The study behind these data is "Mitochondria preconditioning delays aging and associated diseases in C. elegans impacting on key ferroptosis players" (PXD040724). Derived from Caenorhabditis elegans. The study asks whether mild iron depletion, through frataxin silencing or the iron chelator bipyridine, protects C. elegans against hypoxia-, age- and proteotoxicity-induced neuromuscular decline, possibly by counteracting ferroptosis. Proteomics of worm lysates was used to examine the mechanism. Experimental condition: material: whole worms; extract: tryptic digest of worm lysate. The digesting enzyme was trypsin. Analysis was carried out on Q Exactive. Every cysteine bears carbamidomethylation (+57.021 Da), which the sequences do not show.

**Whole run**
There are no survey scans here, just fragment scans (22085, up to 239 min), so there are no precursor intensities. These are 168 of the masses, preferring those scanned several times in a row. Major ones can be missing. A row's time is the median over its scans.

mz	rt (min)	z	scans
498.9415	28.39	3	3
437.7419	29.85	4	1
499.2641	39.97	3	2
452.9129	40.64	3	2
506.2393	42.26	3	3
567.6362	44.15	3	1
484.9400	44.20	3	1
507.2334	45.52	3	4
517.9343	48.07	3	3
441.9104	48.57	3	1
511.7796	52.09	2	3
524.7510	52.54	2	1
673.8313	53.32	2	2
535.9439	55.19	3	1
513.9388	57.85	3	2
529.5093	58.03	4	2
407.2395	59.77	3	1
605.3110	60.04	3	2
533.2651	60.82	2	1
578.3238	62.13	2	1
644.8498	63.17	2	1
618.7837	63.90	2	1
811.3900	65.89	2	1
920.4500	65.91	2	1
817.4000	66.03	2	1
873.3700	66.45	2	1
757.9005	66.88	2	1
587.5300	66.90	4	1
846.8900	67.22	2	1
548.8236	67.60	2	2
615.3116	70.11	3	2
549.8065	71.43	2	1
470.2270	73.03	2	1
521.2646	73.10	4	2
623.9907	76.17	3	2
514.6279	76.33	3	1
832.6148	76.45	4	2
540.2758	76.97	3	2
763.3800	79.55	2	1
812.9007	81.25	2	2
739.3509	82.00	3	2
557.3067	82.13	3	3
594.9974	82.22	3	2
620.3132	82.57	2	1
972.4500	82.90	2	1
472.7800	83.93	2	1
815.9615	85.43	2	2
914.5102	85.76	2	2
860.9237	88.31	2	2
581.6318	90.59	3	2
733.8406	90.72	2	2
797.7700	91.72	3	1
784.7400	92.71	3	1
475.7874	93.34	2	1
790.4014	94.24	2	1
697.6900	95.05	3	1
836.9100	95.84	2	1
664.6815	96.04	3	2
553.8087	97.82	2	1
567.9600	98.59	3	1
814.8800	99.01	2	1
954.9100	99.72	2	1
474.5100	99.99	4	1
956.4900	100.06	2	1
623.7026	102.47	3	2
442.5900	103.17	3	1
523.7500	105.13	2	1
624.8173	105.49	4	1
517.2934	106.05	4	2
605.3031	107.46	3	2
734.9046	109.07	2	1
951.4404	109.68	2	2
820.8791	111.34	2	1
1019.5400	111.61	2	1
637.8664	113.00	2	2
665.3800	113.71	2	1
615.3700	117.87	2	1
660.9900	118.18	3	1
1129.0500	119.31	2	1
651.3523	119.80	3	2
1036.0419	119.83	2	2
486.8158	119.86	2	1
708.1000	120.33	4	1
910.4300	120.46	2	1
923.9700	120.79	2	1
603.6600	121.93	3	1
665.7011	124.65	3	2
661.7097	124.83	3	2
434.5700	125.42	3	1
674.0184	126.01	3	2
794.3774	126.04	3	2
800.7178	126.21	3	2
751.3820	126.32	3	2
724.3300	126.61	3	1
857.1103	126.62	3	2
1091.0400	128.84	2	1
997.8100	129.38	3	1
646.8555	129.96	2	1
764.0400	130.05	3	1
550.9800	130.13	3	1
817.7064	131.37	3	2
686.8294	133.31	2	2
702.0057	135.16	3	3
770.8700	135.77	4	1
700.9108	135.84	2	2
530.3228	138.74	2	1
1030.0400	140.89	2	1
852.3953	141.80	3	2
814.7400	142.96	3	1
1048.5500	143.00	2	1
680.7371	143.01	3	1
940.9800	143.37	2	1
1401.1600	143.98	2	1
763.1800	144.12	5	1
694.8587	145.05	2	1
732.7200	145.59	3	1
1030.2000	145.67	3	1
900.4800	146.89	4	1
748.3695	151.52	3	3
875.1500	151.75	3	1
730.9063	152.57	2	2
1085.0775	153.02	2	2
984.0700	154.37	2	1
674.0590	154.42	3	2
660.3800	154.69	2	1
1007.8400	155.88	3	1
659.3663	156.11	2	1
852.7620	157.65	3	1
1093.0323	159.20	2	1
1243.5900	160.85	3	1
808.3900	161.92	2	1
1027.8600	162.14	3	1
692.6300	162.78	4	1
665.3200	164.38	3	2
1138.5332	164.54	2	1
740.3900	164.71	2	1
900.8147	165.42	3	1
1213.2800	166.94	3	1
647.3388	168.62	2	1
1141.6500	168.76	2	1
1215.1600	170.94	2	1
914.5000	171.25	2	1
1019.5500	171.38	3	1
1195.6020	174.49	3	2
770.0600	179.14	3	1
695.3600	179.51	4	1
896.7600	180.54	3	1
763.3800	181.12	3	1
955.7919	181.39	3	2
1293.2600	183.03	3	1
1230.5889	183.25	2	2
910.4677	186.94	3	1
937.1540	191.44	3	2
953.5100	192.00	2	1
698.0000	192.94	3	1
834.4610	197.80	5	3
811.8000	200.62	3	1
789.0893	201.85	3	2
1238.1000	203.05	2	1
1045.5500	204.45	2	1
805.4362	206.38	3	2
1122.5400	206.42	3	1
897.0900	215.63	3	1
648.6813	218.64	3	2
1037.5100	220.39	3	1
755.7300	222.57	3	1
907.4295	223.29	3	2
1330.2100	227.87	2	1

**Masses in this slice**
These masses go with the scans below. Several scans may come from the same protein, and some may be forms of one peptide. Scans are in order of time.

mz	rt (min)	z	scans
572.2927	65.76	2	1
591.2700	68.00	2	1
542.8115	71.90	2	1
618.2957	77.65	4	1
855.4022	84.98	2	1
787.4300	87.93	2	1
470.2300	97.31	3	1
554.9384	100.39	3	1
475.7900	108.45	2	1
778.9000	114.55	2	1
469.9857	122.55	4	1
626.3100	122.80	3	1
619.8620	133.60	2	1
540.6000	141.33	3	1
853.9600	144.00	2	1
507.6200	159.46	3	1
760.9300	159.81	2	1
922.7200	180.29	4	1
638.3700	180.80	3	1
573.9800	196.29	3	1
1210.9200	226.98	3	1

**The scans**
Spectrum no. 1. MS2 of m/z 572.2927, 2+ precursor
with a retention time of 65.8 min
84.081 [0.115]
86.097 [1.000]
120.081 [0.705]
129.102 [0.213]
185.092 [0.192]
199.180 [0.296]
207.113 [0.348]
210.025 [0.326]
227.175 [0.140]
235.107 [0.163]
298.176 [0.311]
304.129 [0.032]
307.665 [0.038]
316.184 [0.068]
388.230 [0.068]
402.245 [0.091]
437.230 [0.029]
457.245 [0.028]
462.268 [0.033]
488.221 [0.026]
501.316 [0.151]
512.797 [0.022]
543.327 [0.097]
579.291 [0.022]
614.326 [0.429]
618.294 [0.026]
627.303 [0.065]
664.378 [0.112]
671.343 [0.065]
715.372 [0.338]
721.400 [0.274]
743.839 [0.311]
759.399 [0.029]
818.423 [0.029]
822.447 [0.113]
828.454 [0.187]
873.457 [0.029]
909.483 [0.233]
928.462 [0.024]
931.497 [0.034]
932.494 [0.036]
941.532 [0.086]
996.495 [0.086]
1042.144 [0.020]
Ranking:
1) FSSTGYINVR | high, 99%
Peak annotations:
- imm. L/I, 86.10
- imm. F, 120.08
- a(2), 207.11
- b(2), 235.11
- b(3)-H2O, 304.13
- y(3), 388.23
- y(4), 501.32
- y(5), 664.38
- y(6), 721.40
- y(7), 822.45
- y(8), 909.48

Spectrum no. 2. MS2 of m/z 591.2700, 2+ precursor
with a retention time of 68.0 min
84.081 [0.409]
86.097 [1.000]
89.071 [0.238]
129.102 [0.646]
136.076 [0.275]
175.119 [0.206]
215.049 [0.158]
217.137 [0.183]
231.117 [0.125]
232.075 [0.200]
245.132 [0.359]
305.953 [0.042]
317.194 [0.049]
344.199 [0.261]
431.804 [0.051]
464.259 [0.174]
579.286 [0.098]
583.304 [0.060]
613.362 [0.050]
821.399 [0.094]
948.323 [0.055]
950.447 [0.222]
Ranking:
1) ACEELDFAAR | high, 99%
Peak annotations:
- imm. L/I, 86.10
- y(1), 175.12
- b(2), 232.08
- y(3), 317.19
- y(4), 464.26
- y(5), 579.29
- y(7), 821.40
- y(8), 950.45

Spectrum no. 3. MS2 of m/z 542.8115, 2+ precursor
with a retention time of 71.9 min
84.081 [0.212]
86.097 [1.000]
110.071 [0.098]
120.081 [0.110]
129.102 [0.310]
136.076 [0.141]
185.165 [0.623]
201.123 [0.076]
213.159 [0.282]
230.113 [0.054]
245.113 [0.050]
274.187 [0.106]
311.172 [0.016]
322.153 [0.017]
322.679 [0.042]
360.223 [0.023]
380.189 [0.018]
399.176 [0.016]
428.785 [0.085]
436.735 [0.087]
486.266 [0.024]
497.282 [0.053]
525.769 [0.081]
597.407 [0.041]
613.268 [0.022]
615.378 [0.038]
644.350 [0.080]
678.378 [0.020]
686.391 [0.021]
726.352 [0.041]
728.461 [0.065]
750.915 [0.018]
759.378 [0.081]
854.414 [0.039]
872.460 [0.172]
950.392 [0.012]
Ranking:
1) LVLDFHNVK | high, 99%
Peak annotations:
- imm. K-NH3, 84.08
- imm. L/I, 86.10
- imm. H, 110.07
- imm. F, 120.08
- y(1)-H2O, 129.10
- a(2), 185.17
- b(2), 213.16
- y(5)++, 322.68
- y(3), 360.22
- y(6)++, 380.19
- internal FHN, 399.18
- y(7)++, 436.74
- y(8)++, 486.27
- y(4), 497.28
- y(5), 644.35
- y(6), 759.38
- y(7), 872.46

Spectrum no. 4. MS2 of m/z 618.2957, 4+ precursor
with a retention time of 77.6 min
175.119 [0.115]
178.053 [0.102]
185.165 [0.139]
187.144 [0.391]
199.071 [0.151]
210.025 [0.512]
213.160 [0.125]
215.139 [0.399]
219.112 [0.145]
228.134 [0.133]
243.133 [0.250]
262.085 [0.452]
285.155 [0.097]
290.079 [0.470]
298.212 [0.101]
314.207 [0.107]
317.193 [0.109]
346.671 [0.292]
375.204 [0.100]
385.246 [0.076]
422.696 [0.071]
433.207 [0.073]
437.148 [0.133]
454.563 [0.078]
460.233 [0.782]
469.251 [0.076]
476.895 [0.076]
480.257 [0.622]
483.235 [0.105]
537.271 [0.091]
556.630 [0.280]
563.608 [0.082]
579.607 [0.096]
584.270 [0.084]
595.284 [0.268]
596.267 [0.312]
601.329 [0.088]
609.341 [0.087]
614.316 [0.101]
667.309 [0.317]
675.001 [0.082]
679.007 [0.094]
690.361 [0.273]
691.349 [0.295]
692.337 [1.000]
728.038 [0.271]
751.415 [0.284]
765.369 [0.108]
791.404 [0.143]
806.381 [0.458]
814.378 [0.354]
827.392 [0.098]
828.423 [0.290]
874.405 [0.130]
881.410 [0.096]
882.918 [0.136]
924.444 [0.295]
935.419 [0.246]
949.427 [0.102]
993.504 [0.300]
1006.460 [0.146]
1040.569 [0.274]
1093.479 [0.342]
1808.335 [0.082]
Ranking:
1) CEFAVVHVQGLHSAENPDYAAR | high, 99%
Peak annotations:
- y(1), 175.12
- a(2), 262.09
- internal VQG, 285.16
- b(2), 290.08
- y(3), 317.19
- y(6)++, 346.67
- b(3), 437.15
- y(4), 480.26
- y(5), 595.28
- y(6), 692.34
- y(7), 806.38
- y(16)-NH3++, 874.41
- b(16)-NH3++, 881.41
- y(16)++, 882.92
- b(8)-H2O, 924.44
- y(8), 935.42
- y(9), 1006.46
- y(10), 1093.48

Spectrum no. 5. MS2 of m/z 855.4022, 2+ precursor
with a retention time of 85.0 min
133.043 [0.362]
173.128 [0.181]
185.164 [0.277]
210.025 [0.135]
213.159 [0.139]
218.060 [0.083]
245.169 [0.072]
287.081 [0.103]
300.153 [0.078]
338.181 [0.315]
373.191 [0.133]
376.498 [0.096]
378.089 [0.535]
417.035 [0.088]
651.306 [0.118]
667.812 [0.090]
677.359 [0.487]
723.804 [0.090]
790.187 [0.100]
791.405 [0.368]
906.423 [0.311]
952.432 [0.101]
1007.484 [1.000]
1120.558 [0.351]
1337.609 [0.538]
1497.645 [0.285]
Ranking:
1) VICGCITDNPEIYR | high, 99%
Peak annotations:
- imm. C(cam), 133.04
- a(2), 185.16
- b(2), 213.16
- internal CG, 218.06
- y(2), 338.18
- b(3), 373.19
- internal CGC, 378.09
- y(5), 677.36
- y(6), 791.41
- y(7), 906.42
- y(8), 1007.48
- y(9), 1120.56
- y(11), 1337.61
- y(12), 1497.65

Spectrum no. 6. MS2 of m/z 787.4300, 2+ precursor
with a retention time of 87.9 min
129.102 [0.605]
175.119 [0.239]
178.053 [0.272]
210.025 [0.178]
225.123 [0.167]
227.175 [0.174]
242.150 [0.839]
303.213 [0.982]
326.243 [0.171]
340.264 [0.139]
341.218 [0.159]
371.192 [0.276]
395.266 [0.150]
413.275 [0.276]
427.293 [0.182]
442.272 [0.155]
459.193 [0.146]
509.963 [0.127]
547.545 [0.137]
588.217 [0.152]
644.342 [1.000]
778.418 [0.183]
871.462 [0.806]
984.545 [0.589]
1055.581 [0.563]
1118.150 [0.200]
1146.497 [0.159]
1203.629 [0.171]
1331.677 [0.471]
Ranking:
1) LQEFALNLPEDKR via the M+1 peak | fairly high, 90%
Peak annotations:
- y(1), 175.12
- b(2)-NH3, 225.12
- b(2), 242.15
- y(2), 303.21
- internal LNL, 341.22
- b(3), 371.19
- y(7), 871.46
- y(8), 984.55
- y(9), 1055.58

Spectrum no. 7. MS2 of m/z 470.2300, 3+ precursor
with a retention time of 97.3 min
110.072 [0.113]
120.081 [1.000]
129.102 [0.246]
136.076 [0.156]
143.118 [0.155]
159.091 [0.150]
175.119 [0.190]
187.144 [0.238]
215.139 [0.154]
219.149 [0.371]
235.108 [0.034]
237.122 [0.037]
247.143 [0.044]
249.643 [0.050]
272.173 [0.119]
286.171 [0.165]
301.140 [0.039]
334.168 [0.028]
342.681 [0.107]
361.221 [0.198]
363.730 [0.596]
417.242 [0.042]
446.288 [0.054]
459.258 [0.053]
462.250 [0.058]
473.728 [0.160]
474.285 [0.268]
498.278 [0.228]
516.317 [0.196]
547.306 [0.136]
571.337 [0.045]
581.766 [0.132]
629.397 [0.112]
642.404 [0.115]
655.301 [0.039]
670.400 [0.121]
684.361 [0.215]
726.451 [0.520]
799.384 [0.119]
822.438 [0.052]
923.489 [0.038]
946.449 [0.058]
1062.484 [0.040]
Ranking:
1) VFTDFDWHSVR | fairly high, 90%
Peak annotations:
- imm. H, 110.07
- imm. F, 120.08
- imm. W, 159.09
- y(1), 175.12
- a(2), 219.15
- b(2), 247.14
- y(4)++, 249.64
- y(5)-NH3++, 334.17
- y(5)++, 342.68
- y(3), 361.22
- y(7)++, 473.73
- y(4), 498.28
- y(9)++, 581.77
- y(10)++, 655.30
- y(5), 684.36
- y(6), 799.38
- y(7), 946.45

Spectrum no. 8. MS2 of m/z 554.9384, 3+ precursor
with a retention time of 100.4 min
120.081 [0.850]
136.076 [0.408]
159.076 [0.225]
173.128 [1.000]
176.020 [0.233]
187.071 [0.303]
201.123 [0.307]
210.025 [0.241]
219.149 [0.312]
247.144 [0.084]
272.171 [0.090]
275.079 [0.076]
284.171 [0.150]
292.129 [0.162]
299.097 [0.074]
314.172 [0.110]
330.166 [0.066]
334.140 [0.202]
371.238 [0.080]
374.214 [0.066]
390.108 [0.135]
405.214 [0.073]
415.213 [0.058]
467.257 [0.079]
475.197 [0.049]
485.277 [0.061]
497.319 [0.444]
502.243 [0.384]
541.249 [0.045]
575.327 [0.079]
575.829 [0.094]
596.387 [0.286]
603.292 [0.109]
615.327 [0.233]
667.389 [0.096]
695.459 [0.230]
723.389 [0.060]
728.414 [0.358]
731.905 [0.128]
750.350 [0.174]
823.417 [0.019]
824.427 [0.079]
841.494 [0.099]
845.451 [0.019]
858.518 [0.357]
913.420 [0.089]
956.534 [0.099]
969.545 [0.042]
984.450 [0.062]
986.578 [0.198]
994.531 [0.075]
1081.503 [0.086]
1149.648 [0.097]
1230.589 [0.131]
Ranking:
1) GEFVGGCDILISMHK | high, 99%
Peak annotations:
- imm. F, 120.08
- a(2), 159.08
- b(2), 187.07
- internal GGC, 275.08
- y(2), 284.17
- b(3), 334.14
- internal GGCD, 390.11
- y(3), 415.21
- y(4), 502.24
- y(5), 615.33
- y(6), 728.41
- y(7), 841.49
- y(8), 956.53
- y(11), 1230.59
Likely co-fragmented peptide: TVEALYQYVVPKPR [z=3] - b(2) 201.12, y(2) 272.17, b(3) 330.17, y(4) 497.32, y(5) 596.39, y(6) 695.46, y(7) 858.52, y(8) 986.58, y(9) 1149.65

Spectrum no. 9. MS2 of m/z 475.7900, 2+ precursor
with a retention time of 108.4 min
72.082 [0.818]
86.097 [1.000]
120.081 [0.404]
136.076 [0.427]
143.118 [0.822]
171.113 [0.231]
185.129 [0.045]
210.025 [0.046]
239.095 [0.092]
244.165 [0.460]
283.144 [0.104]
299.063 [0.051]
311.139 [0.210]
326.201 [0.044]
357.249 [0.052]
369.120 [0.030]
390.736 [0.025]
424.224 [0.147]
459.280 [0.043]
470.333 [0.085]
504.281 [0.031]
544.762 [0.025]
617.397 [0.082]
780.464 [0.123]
Ranking:
1) AVYFLLPK | high, 99%
Peak annotations:
- imm. V, 72.08
- imm. L/I, 86.10
- imm. F, 120.08
- imm. Y, 136.08
- a(2), 143.12
- b(2), 171.11
- y(2), 244.17
- internal YF-CO, 283.14
- internal YF, 311.14
- y(3), 357.25
- y(6)++, 390.74
- internal YFL, 424.22
- y(4), 470.33
- y(5), 617.40
- y(6), 780.46

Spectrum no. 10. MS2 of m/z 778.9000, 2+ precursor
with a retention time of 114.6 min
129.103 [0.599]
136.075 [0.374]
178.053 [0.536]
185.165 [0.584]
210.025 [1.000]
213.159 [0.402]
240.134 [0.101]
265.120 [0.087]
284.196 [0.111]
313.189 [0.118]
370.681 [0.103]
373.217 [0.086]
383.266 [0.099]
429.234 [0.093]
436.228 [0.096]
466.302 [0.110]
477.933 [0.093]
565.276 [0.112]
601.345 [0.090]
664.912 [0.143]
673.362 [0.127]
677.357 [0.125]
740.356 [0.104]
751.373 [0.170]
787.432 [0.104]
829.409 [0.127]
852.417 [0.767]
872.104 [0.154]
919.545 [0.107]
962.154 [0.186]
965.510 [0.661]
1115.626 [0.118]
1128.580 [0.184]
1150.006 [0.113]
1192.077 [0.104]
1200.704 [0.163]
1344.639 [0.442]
Ranking:
1) LVDTYLTSVEFNR | high, 99%
Peak annotations:
- imm. Y, 136.08
- a(2), 185.17
- b(2), 213.16
- internal TY, 265.12
- b(4), 429.23
- y(3), 436.23
- y(4), 565.28
- y(6), 751.37
- y(7), 852.42
- y(8), 965.51
- y(9), 1128.58
- y(11), 1344.64

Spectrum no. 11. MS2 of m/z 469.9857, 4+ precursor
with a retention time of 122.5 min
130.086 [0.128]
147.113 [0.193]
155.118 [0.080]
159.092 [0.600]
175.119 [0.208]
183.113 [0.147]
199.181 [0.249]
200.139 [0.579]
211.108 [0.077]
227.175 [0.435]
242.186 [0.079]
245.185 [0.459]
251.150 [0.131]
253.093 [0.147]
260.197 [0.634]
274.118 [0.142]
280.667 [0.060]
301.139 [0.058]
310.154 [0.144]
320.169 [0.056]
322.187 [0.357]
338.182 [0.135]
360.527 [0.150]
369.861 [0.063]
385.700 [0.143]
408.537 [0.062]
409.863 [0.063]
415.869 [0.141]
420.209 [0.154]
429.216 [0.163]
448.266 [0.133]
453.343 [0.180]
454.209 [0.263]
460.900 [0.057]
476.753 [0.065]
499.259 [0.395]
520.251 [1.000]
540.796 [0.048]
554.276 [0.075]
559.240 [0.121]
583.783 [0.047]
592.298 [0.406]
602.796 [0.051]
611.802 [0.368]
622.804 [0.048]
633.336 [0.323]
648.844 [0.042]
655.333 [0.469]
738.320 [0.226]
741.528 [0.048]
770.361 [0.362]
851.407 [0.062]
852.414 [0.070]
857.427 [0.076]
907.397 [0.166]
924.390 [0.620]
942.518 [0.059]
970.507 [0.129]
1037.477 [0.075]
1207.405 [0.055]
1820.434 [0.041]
Ranking:
1) TRFDLHSIHDWFFR | high, 99%
Peak annotations:
- imm. W, 159.09
- y(1), 175.12
- internal LH, 251.15
- internal HD, 253.09
- internal LHS-H2O, 320.17
- y(2), 322.19
- internal LHS, 338.18
- b(9)+++, 369.86
- b(6)++, 385.70
- b(7)-H2O++, 420.21
- b(7)++, 429.22
- y(6)++, 454.21
- b(8)-H2O++, 476.75
- b(4), 520.25
- y(8)++, 554.28
- b(10)-H2O++, 602.80
- b(10)++, 611.80
- y(9)++, 622.80
- b(5), 633.34
- y(4), 655.33
- y(5), 770.36
- b(7), 857.43
- a(8), 942.52
- b(8), 970.51

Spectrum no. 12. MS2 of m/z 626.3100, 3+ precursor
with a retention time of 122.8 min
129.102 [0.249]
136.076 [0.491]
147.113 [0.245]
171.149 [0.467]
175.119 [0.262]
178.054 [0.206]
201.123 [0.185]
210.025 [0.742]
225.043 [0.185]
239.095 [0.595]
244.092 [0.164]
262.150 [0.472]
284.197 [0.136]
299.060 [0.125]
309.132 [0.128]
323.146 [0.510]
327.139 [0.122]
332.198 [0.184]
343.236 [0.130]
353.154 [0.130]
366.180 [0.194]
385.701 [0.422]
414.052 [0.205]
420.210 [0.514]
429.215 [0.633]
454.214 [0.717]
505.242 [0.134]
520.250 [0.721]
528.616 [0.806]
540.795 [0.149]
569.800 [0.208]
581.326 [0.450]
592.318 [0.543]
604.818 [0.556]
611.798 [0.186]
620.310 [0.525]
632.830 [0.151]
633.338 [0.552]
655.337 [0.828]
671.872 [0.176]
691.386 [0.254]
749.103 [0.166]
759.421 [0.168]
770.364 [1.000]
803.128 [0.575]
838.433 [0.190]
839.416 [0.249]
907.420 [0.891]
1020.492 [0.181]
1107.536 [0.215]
The same neutral mass as scan 11, in a different charge state and at about the same time. Recurring here: scan 11's b(5), b(6)++, b(7)++, b(10)++, y(1), y(4), y(5) and y(6)++.
Ranking:
1) TRFDLHSIHDWFFR | high, 99%
Peak annotations:
- y(1), 175.12
- internal SI, 201.12
- b(6)++, 385.70
- b(7)-H2O++, 420.21
- b(7)++, 429.22
- y(6)++, 454.21
- b(4), 520.25
- b(10)++, 611.80
- prec-H2O+++, 620.31
- b(5), 633.34
- y(4), 655.34
- y(5), 770.36
- b(7)-H2O, 839.42
- y(6), 907.42
- y(7), 1020.49
- y(8), 1107.54

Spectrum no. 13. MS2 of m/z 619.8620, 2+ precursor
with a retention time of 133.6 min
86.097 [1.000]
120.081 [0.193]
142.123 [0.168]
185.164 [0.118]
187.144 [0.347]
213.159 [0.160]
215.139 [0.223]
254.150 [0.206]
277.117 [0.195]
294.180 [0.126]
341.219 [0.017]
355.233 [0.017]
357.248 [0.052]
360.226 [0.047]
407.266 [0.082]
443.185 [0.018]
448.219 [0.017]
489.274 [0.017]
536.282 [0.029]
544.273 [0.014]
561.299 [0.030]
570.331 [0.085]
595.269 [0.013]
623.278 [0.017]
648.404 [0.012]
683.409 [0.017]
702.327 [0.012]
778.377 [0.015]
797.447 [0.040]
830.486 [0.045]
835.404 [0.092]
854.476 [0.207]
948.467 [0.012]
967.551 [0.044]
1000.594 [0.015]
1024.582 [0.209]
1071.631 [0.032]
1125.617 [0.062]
Ranking:
1) LTGLGNLYLFK | high, 99%
Peak annotations:
- imm. L/I, 86.10
- imm. F, 120.08
- a(2), 187.14
- b(2), 215.14
- b(3)-H2O, 254.15
- y(2), 294.18
- y(3), 407.27
- internal GNLY, 448.22
- y(4), 570.33
- y(5), 683.41
- y(6), 797.45
- y(7), 854.48
- y(8), 967.55
- y(9), 1024.58
- y(10), 1125.62

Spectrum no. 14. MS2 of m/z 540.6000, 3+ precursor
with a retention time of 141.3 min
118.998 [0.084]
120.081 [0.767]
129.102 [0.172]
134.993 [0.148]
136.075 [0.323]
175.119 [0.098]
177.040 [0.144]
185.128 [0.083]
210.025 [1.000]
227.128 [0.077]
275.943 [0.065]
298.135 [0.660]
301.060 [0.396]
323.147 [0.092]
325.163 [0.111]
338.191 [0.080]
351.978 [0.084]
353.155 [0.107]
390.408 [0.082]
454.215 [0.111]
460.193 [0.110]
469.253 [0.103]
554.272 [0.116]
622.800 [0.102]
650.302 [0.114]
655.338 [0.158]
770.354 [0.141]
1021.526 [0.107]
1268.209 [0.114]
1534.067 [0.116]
Relative to scan 12, the neutral mass is about 257.13 Da lighter. The peaks in common include scan 12's y(1), y(4), y(5) and y(6)++.
Ranking:
1) FDLHSIHDWFFR | high, 99%
Peak annotations:
- imm. F, 120.08
- y(1), 175.12
- y(6)++, 454.22
- y(3), 469.25
- y(8)++, 554.27
- y(9)++, 622.80
- y(4), 655.34
- y(5), 770.35

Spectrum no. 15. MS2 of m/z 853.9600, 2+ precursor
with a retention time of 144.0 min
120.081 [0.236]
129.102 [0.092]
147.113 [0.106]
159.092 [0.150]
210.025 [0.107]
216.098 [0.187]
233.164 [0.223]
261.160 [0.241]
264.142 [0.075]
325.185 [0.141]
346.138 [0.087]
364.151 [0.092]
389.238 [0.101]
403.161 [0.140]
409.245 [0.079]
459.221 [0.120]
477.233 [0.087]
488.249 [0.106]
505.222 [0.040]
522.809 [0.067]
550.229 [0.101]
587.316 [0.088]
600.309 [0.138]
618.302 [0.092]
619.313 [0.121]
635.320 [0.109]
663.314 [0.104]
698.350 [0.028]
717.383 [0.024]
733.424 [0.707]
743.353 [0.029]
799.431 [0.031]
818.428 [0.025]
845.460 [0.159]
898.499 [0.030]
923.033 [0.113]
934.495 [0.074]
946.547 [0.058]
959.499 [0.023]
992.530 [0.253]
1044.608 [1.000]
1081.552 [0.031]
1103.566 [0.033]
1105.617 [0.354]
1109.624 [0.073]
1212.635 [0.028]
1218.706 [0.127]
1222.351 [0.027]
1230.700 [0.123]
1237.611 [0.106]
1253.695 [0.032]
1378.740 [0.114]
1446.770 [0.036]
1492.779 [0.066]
Ranking:
1) IFSEWPTIPQVYVK | fairly high, 90%
Peak annotations:
- imm. F, 120.08
- y(1)-H2O, 129.10
- y(1), 147.11
- imm. W, 159.09
- a(2), 233.16
- b(2), 261.16
- internal PQV, 325.19
- internal FSE-H2O, 346.14
- internal FSE, 364.15
- internal SEW, 403.16
- y(3), 409.25
- b(4)-H2O, 459.22
- b(4), 477.23
- internal PQVY, 488.25
- y(9)++, 522.81
- internal FSEW, 550.23
- internal PQVYV, 587.32
- a(5), 635.32
- b(5), 663.31
- y(6), 733.42
- y(9), 1044.61
- y(12), 1446.77
Likely co-fragmented peptide: NTNCILFDELVLEK [z=2] - b(2) 216.10, y(3) 389.24, y(7) 845.46, y(8) 992.53, y(9) 1105.62, y(10) 1218.71, y(12) 1492.78

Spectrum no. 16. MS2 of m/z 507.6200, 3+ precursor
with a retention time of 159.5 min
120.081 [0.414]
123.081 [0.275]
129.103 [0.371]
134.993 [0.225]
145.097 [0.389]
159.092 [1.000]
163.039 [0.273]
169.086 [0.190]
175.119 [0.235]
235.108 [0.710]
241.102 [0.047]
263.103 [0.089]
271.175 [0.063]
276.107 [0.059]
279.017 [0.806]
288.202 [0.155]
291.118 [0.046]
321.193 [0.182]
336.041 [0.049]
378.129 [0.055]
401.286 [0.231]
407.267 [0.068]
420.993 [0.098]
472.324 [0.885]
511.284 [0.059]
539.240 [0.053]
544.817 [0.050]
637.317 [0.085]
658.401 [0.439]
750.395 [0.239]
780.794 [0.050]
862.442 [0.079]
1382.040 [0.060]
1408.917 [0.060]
Ranking:
1) TALKDFWWALLR via the M+1 peak | fairly high, 90%
Peak annotations:
- imm. F, 120.08
- a(2), 145.10
- imm. W, 159.09
- y(1), 175.12
- internal DF-CO, 235.11
- internal DF, 263.10
- y(2)-NH3, 271.18
- y(2), 288.20
- y(5)-NH3++, 321.19
- y(3), 401.29
- y(4), 472.32
- b(5)-H2O, 511.28
- y(5), 658.40
- b(7), 862.44

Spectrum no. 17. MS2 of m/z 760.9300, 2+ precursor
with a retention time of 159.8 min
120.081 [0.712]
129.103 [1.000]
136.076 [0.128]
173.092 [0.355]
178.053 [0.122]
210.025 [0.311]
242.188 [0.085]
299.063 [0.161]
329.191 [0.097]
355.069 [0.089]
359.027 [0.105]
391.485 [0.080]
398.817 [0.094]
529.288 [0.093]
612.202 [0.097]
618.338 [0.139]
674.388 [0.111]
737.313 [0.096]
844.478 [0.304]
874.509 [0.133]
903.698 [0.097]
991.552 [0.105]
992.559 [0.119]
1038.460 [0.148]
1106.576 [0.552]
Ranking:
1) TALKDFWWALLR via the M+1 peak | medium, 80%
Peak annotations:
- imm. F, 120.08
- b(2), 173.09
- internal LK, 242.19
- b(5), 529.29
- y(10)++, 674.39
- y(6), 844.48
- y(7), 991.55
- y(7) M+1, 992.56
- y(8), 1106.58

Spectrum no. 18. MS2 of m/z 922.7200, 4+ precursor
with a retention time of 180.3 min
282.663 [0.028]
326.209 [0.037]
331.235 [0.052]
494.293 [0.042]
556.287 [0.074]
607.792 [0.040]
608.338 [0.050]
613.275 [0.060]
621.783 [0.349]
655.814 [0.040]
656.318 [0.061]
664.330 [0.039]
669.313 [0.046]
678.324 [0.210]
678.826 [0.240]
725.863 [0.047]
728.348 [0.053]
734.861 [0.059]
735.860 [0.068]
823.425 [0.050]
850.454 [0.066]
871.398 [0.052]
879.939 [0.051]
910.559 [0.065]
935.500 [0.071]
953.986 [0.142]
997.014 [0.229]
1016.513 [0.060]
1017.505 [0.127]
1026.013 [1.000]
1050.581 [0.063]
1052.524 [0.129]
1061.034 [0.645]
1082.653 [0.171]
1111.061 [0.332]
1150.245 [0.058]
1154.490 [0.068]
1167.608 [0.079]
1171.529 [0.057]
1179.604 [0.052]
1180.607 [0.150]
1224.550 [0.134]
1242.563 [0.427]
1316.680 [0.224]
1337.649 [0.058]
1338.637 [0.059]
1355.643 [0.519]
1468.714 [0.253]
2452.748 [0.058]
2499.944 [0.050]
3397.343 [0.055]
Ranking:
1) ELDEEGLRNDAILVAGSFNSQLHETDLLNYLAK | fairly high, 90%
Peak annotations:
- y(3), 331.24
- y(4), 494.29
- y(5), 608.34
- b(11)-NH3++, 613.28
- b(11)++, 621.78
- b(12)-H2O++, 669.31
- b(12)++, 678.32
- b(12)++ M+1, 678.83
- b(13)-H2O++, 725.86
- b(13)++, 734.86
- y(15)++, 879.94
- y(17)++, 997.01
- y(18)-H2O++, 1016.51
- y(9), 1050.58
- y(19)-NH3++, 1052.52
- y(19)++, 1061.03
- b(10)-NH3, 1154.49
- b(10), 1171.53
- y(10), 1179.60
- b(11)-H2O, 1224.55
- b(11), 1242.56
- y(11), 1316.68
- b(12)-H2O, 1337.65
- b(12)-NH3, 1338.64
- b(12), 1355.64
- b(13), 1468.71

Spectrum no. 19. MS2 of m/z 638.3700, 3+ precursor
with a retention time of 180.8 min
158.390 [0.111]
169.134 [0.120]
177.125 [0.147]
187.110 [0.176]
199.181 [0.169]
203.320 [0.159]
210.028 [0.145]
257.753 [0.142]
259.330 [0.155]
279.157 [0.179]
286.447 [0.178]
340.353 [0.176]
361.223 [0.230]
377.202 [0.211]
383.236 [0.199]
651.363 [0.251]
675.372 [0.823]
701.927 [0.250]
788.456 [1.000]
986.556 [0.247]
Ranking:
1) VHFALTLQTLLNAITEK via the M+1 peak | low, 60%
Peak annotations:
- y(3), 377.20
- b(6)-H2O, 651.36
- y(6), 675.37
- y(7), 788.46

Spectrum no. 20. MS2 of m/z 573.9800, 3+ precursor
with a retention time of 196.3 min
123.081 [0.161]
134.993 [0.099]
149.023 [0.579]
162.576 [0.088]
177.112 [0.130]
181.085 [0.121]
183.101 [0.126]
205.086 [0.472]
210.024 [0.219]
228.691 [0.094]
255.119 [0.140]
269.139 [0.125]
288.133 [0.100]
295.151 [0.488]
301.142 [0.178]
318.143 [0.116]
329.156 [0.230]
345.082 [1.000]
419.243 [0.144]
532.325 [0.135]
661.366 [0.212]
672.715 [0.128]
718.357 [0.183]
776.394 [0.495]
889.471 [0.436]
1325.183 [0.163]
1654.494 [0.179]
Ranking:
1) TWLPYGIIDELMIR | fairly high, 90%
Peak annotations:
- b(2), 288.13
- internal PYG, 318.14
- y(3), 419.24
- y(4), 532.33
- y(5), 661.37
- b(6), 718.36
- y(6), 776.39
- y(7), 889.47

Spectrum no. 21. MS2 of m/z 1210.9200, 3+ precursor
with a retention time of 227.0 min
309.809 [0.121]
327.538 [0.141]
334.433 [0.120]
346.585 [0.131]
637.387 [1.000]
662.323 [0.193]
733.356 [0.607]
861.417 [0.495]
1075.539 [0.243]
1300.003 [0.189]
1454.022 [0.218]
Ranking:
1) CLVDYESYSIALQVLSDIVEQETLQASQSNAR via the M+1 peak | low, 40%
2) CLVDYESYSIALQ[+0.9840]VLSDIVEQETLQASQSNAR | very low, 10%
3) CLVDYESYSIALQVLSDIVEQ[+0.9840]ETLQASQSNAR | very low, 10%
Peak annotations, taking the likeliest candidate:
- y(6), 662.32
- y(7), 733.36
- y(8), 861.42
- y(10), 1075.54

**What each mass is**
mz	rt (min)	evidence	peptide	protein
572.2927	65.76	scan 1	FSSTGYINVR	C01B10.3
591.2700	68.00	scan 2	ACEELDFAAR	npp-6
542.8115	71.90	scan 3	LVLDFHNVK	glrx-5
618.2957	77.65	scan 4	CEFAVVHVQGLHSAENPDYAAR	C01B10.3
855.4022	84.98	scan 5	VICGCITDNPEIYR	C01B10.3
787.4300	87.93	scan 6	LQEFALNLPEDKR via the M+1 peak	paa-1
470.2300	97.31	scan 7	VFTDFDWHSVR	npp-6
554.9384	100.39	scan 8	GEFVGGCDILISMHK	glrx-5
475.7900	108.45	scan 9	AVYFLLPK	npp-6
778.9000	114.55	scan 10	LVDTYLTSVEFNR	npp-6
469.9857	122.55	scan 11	TRFDLHSIHDWFFR	C01B10.3
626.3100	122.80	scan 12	TRFDLHSIHDWFFR	C01B10.3
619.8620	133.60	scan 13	LTGLGNLYLFK	C01B10.3
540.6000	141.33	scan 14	FDLHSIHDWFFR	C01B10.3
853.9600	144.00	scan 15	IFSEWPTIPQVYVK	glrx-5
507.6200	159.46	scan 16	TALKDFWWALLR via the M+1 peak	npp-6
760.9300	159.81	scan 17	TALKDFWWALLR via the M+1 peak (uncertain)	npp-6, if the peptide is right
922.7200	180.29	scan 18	ELDEEGLRNDAILVAGSFNSQLHETDLLNYLAK	C01B10.3
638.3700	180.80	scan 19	VHFALTLQTLLNAITEK via the M+1 peak (uncertain)	npp-6, if the peptide is right
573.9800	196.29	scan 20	TWLPYGIIDELMIR	npp-6
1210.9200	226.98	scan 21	CLVDYESYSIALQVLSDIVEQETLQASQSNAR via the M+1 peak (only a guess)	npp-6, if the peptide is right

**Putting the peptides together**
- Scans 1, 4, 5, 11, 12, 13, 14 and 18: 7 peptides of Endonuclease/exonuclease/phosphatase family protein (C01B10.3, Q17543). These scans cover residues 40-75, 88-98, 109-118, 218-250 and 285-298 of its 402 residues.
- Scans 2, 7, 9, 10, 16 and 20: 6 peptides of NUP160 middle TPR domain-containing protein (npp-6, Q8T8M4). These scans cover residues 428-438, 520-532, 555-576, 940-947 and 1456-1469 of its 1525 residues. Scans 17, 19 and 21 may belong here too.
- Scans 3, 8 and 15: 3 peptides of Glutaredoxin-related protein 5, mitochondrial (glrx-5, Q9XTU9). These scans cover residues 68-76 and 94-122 of its 142 residues.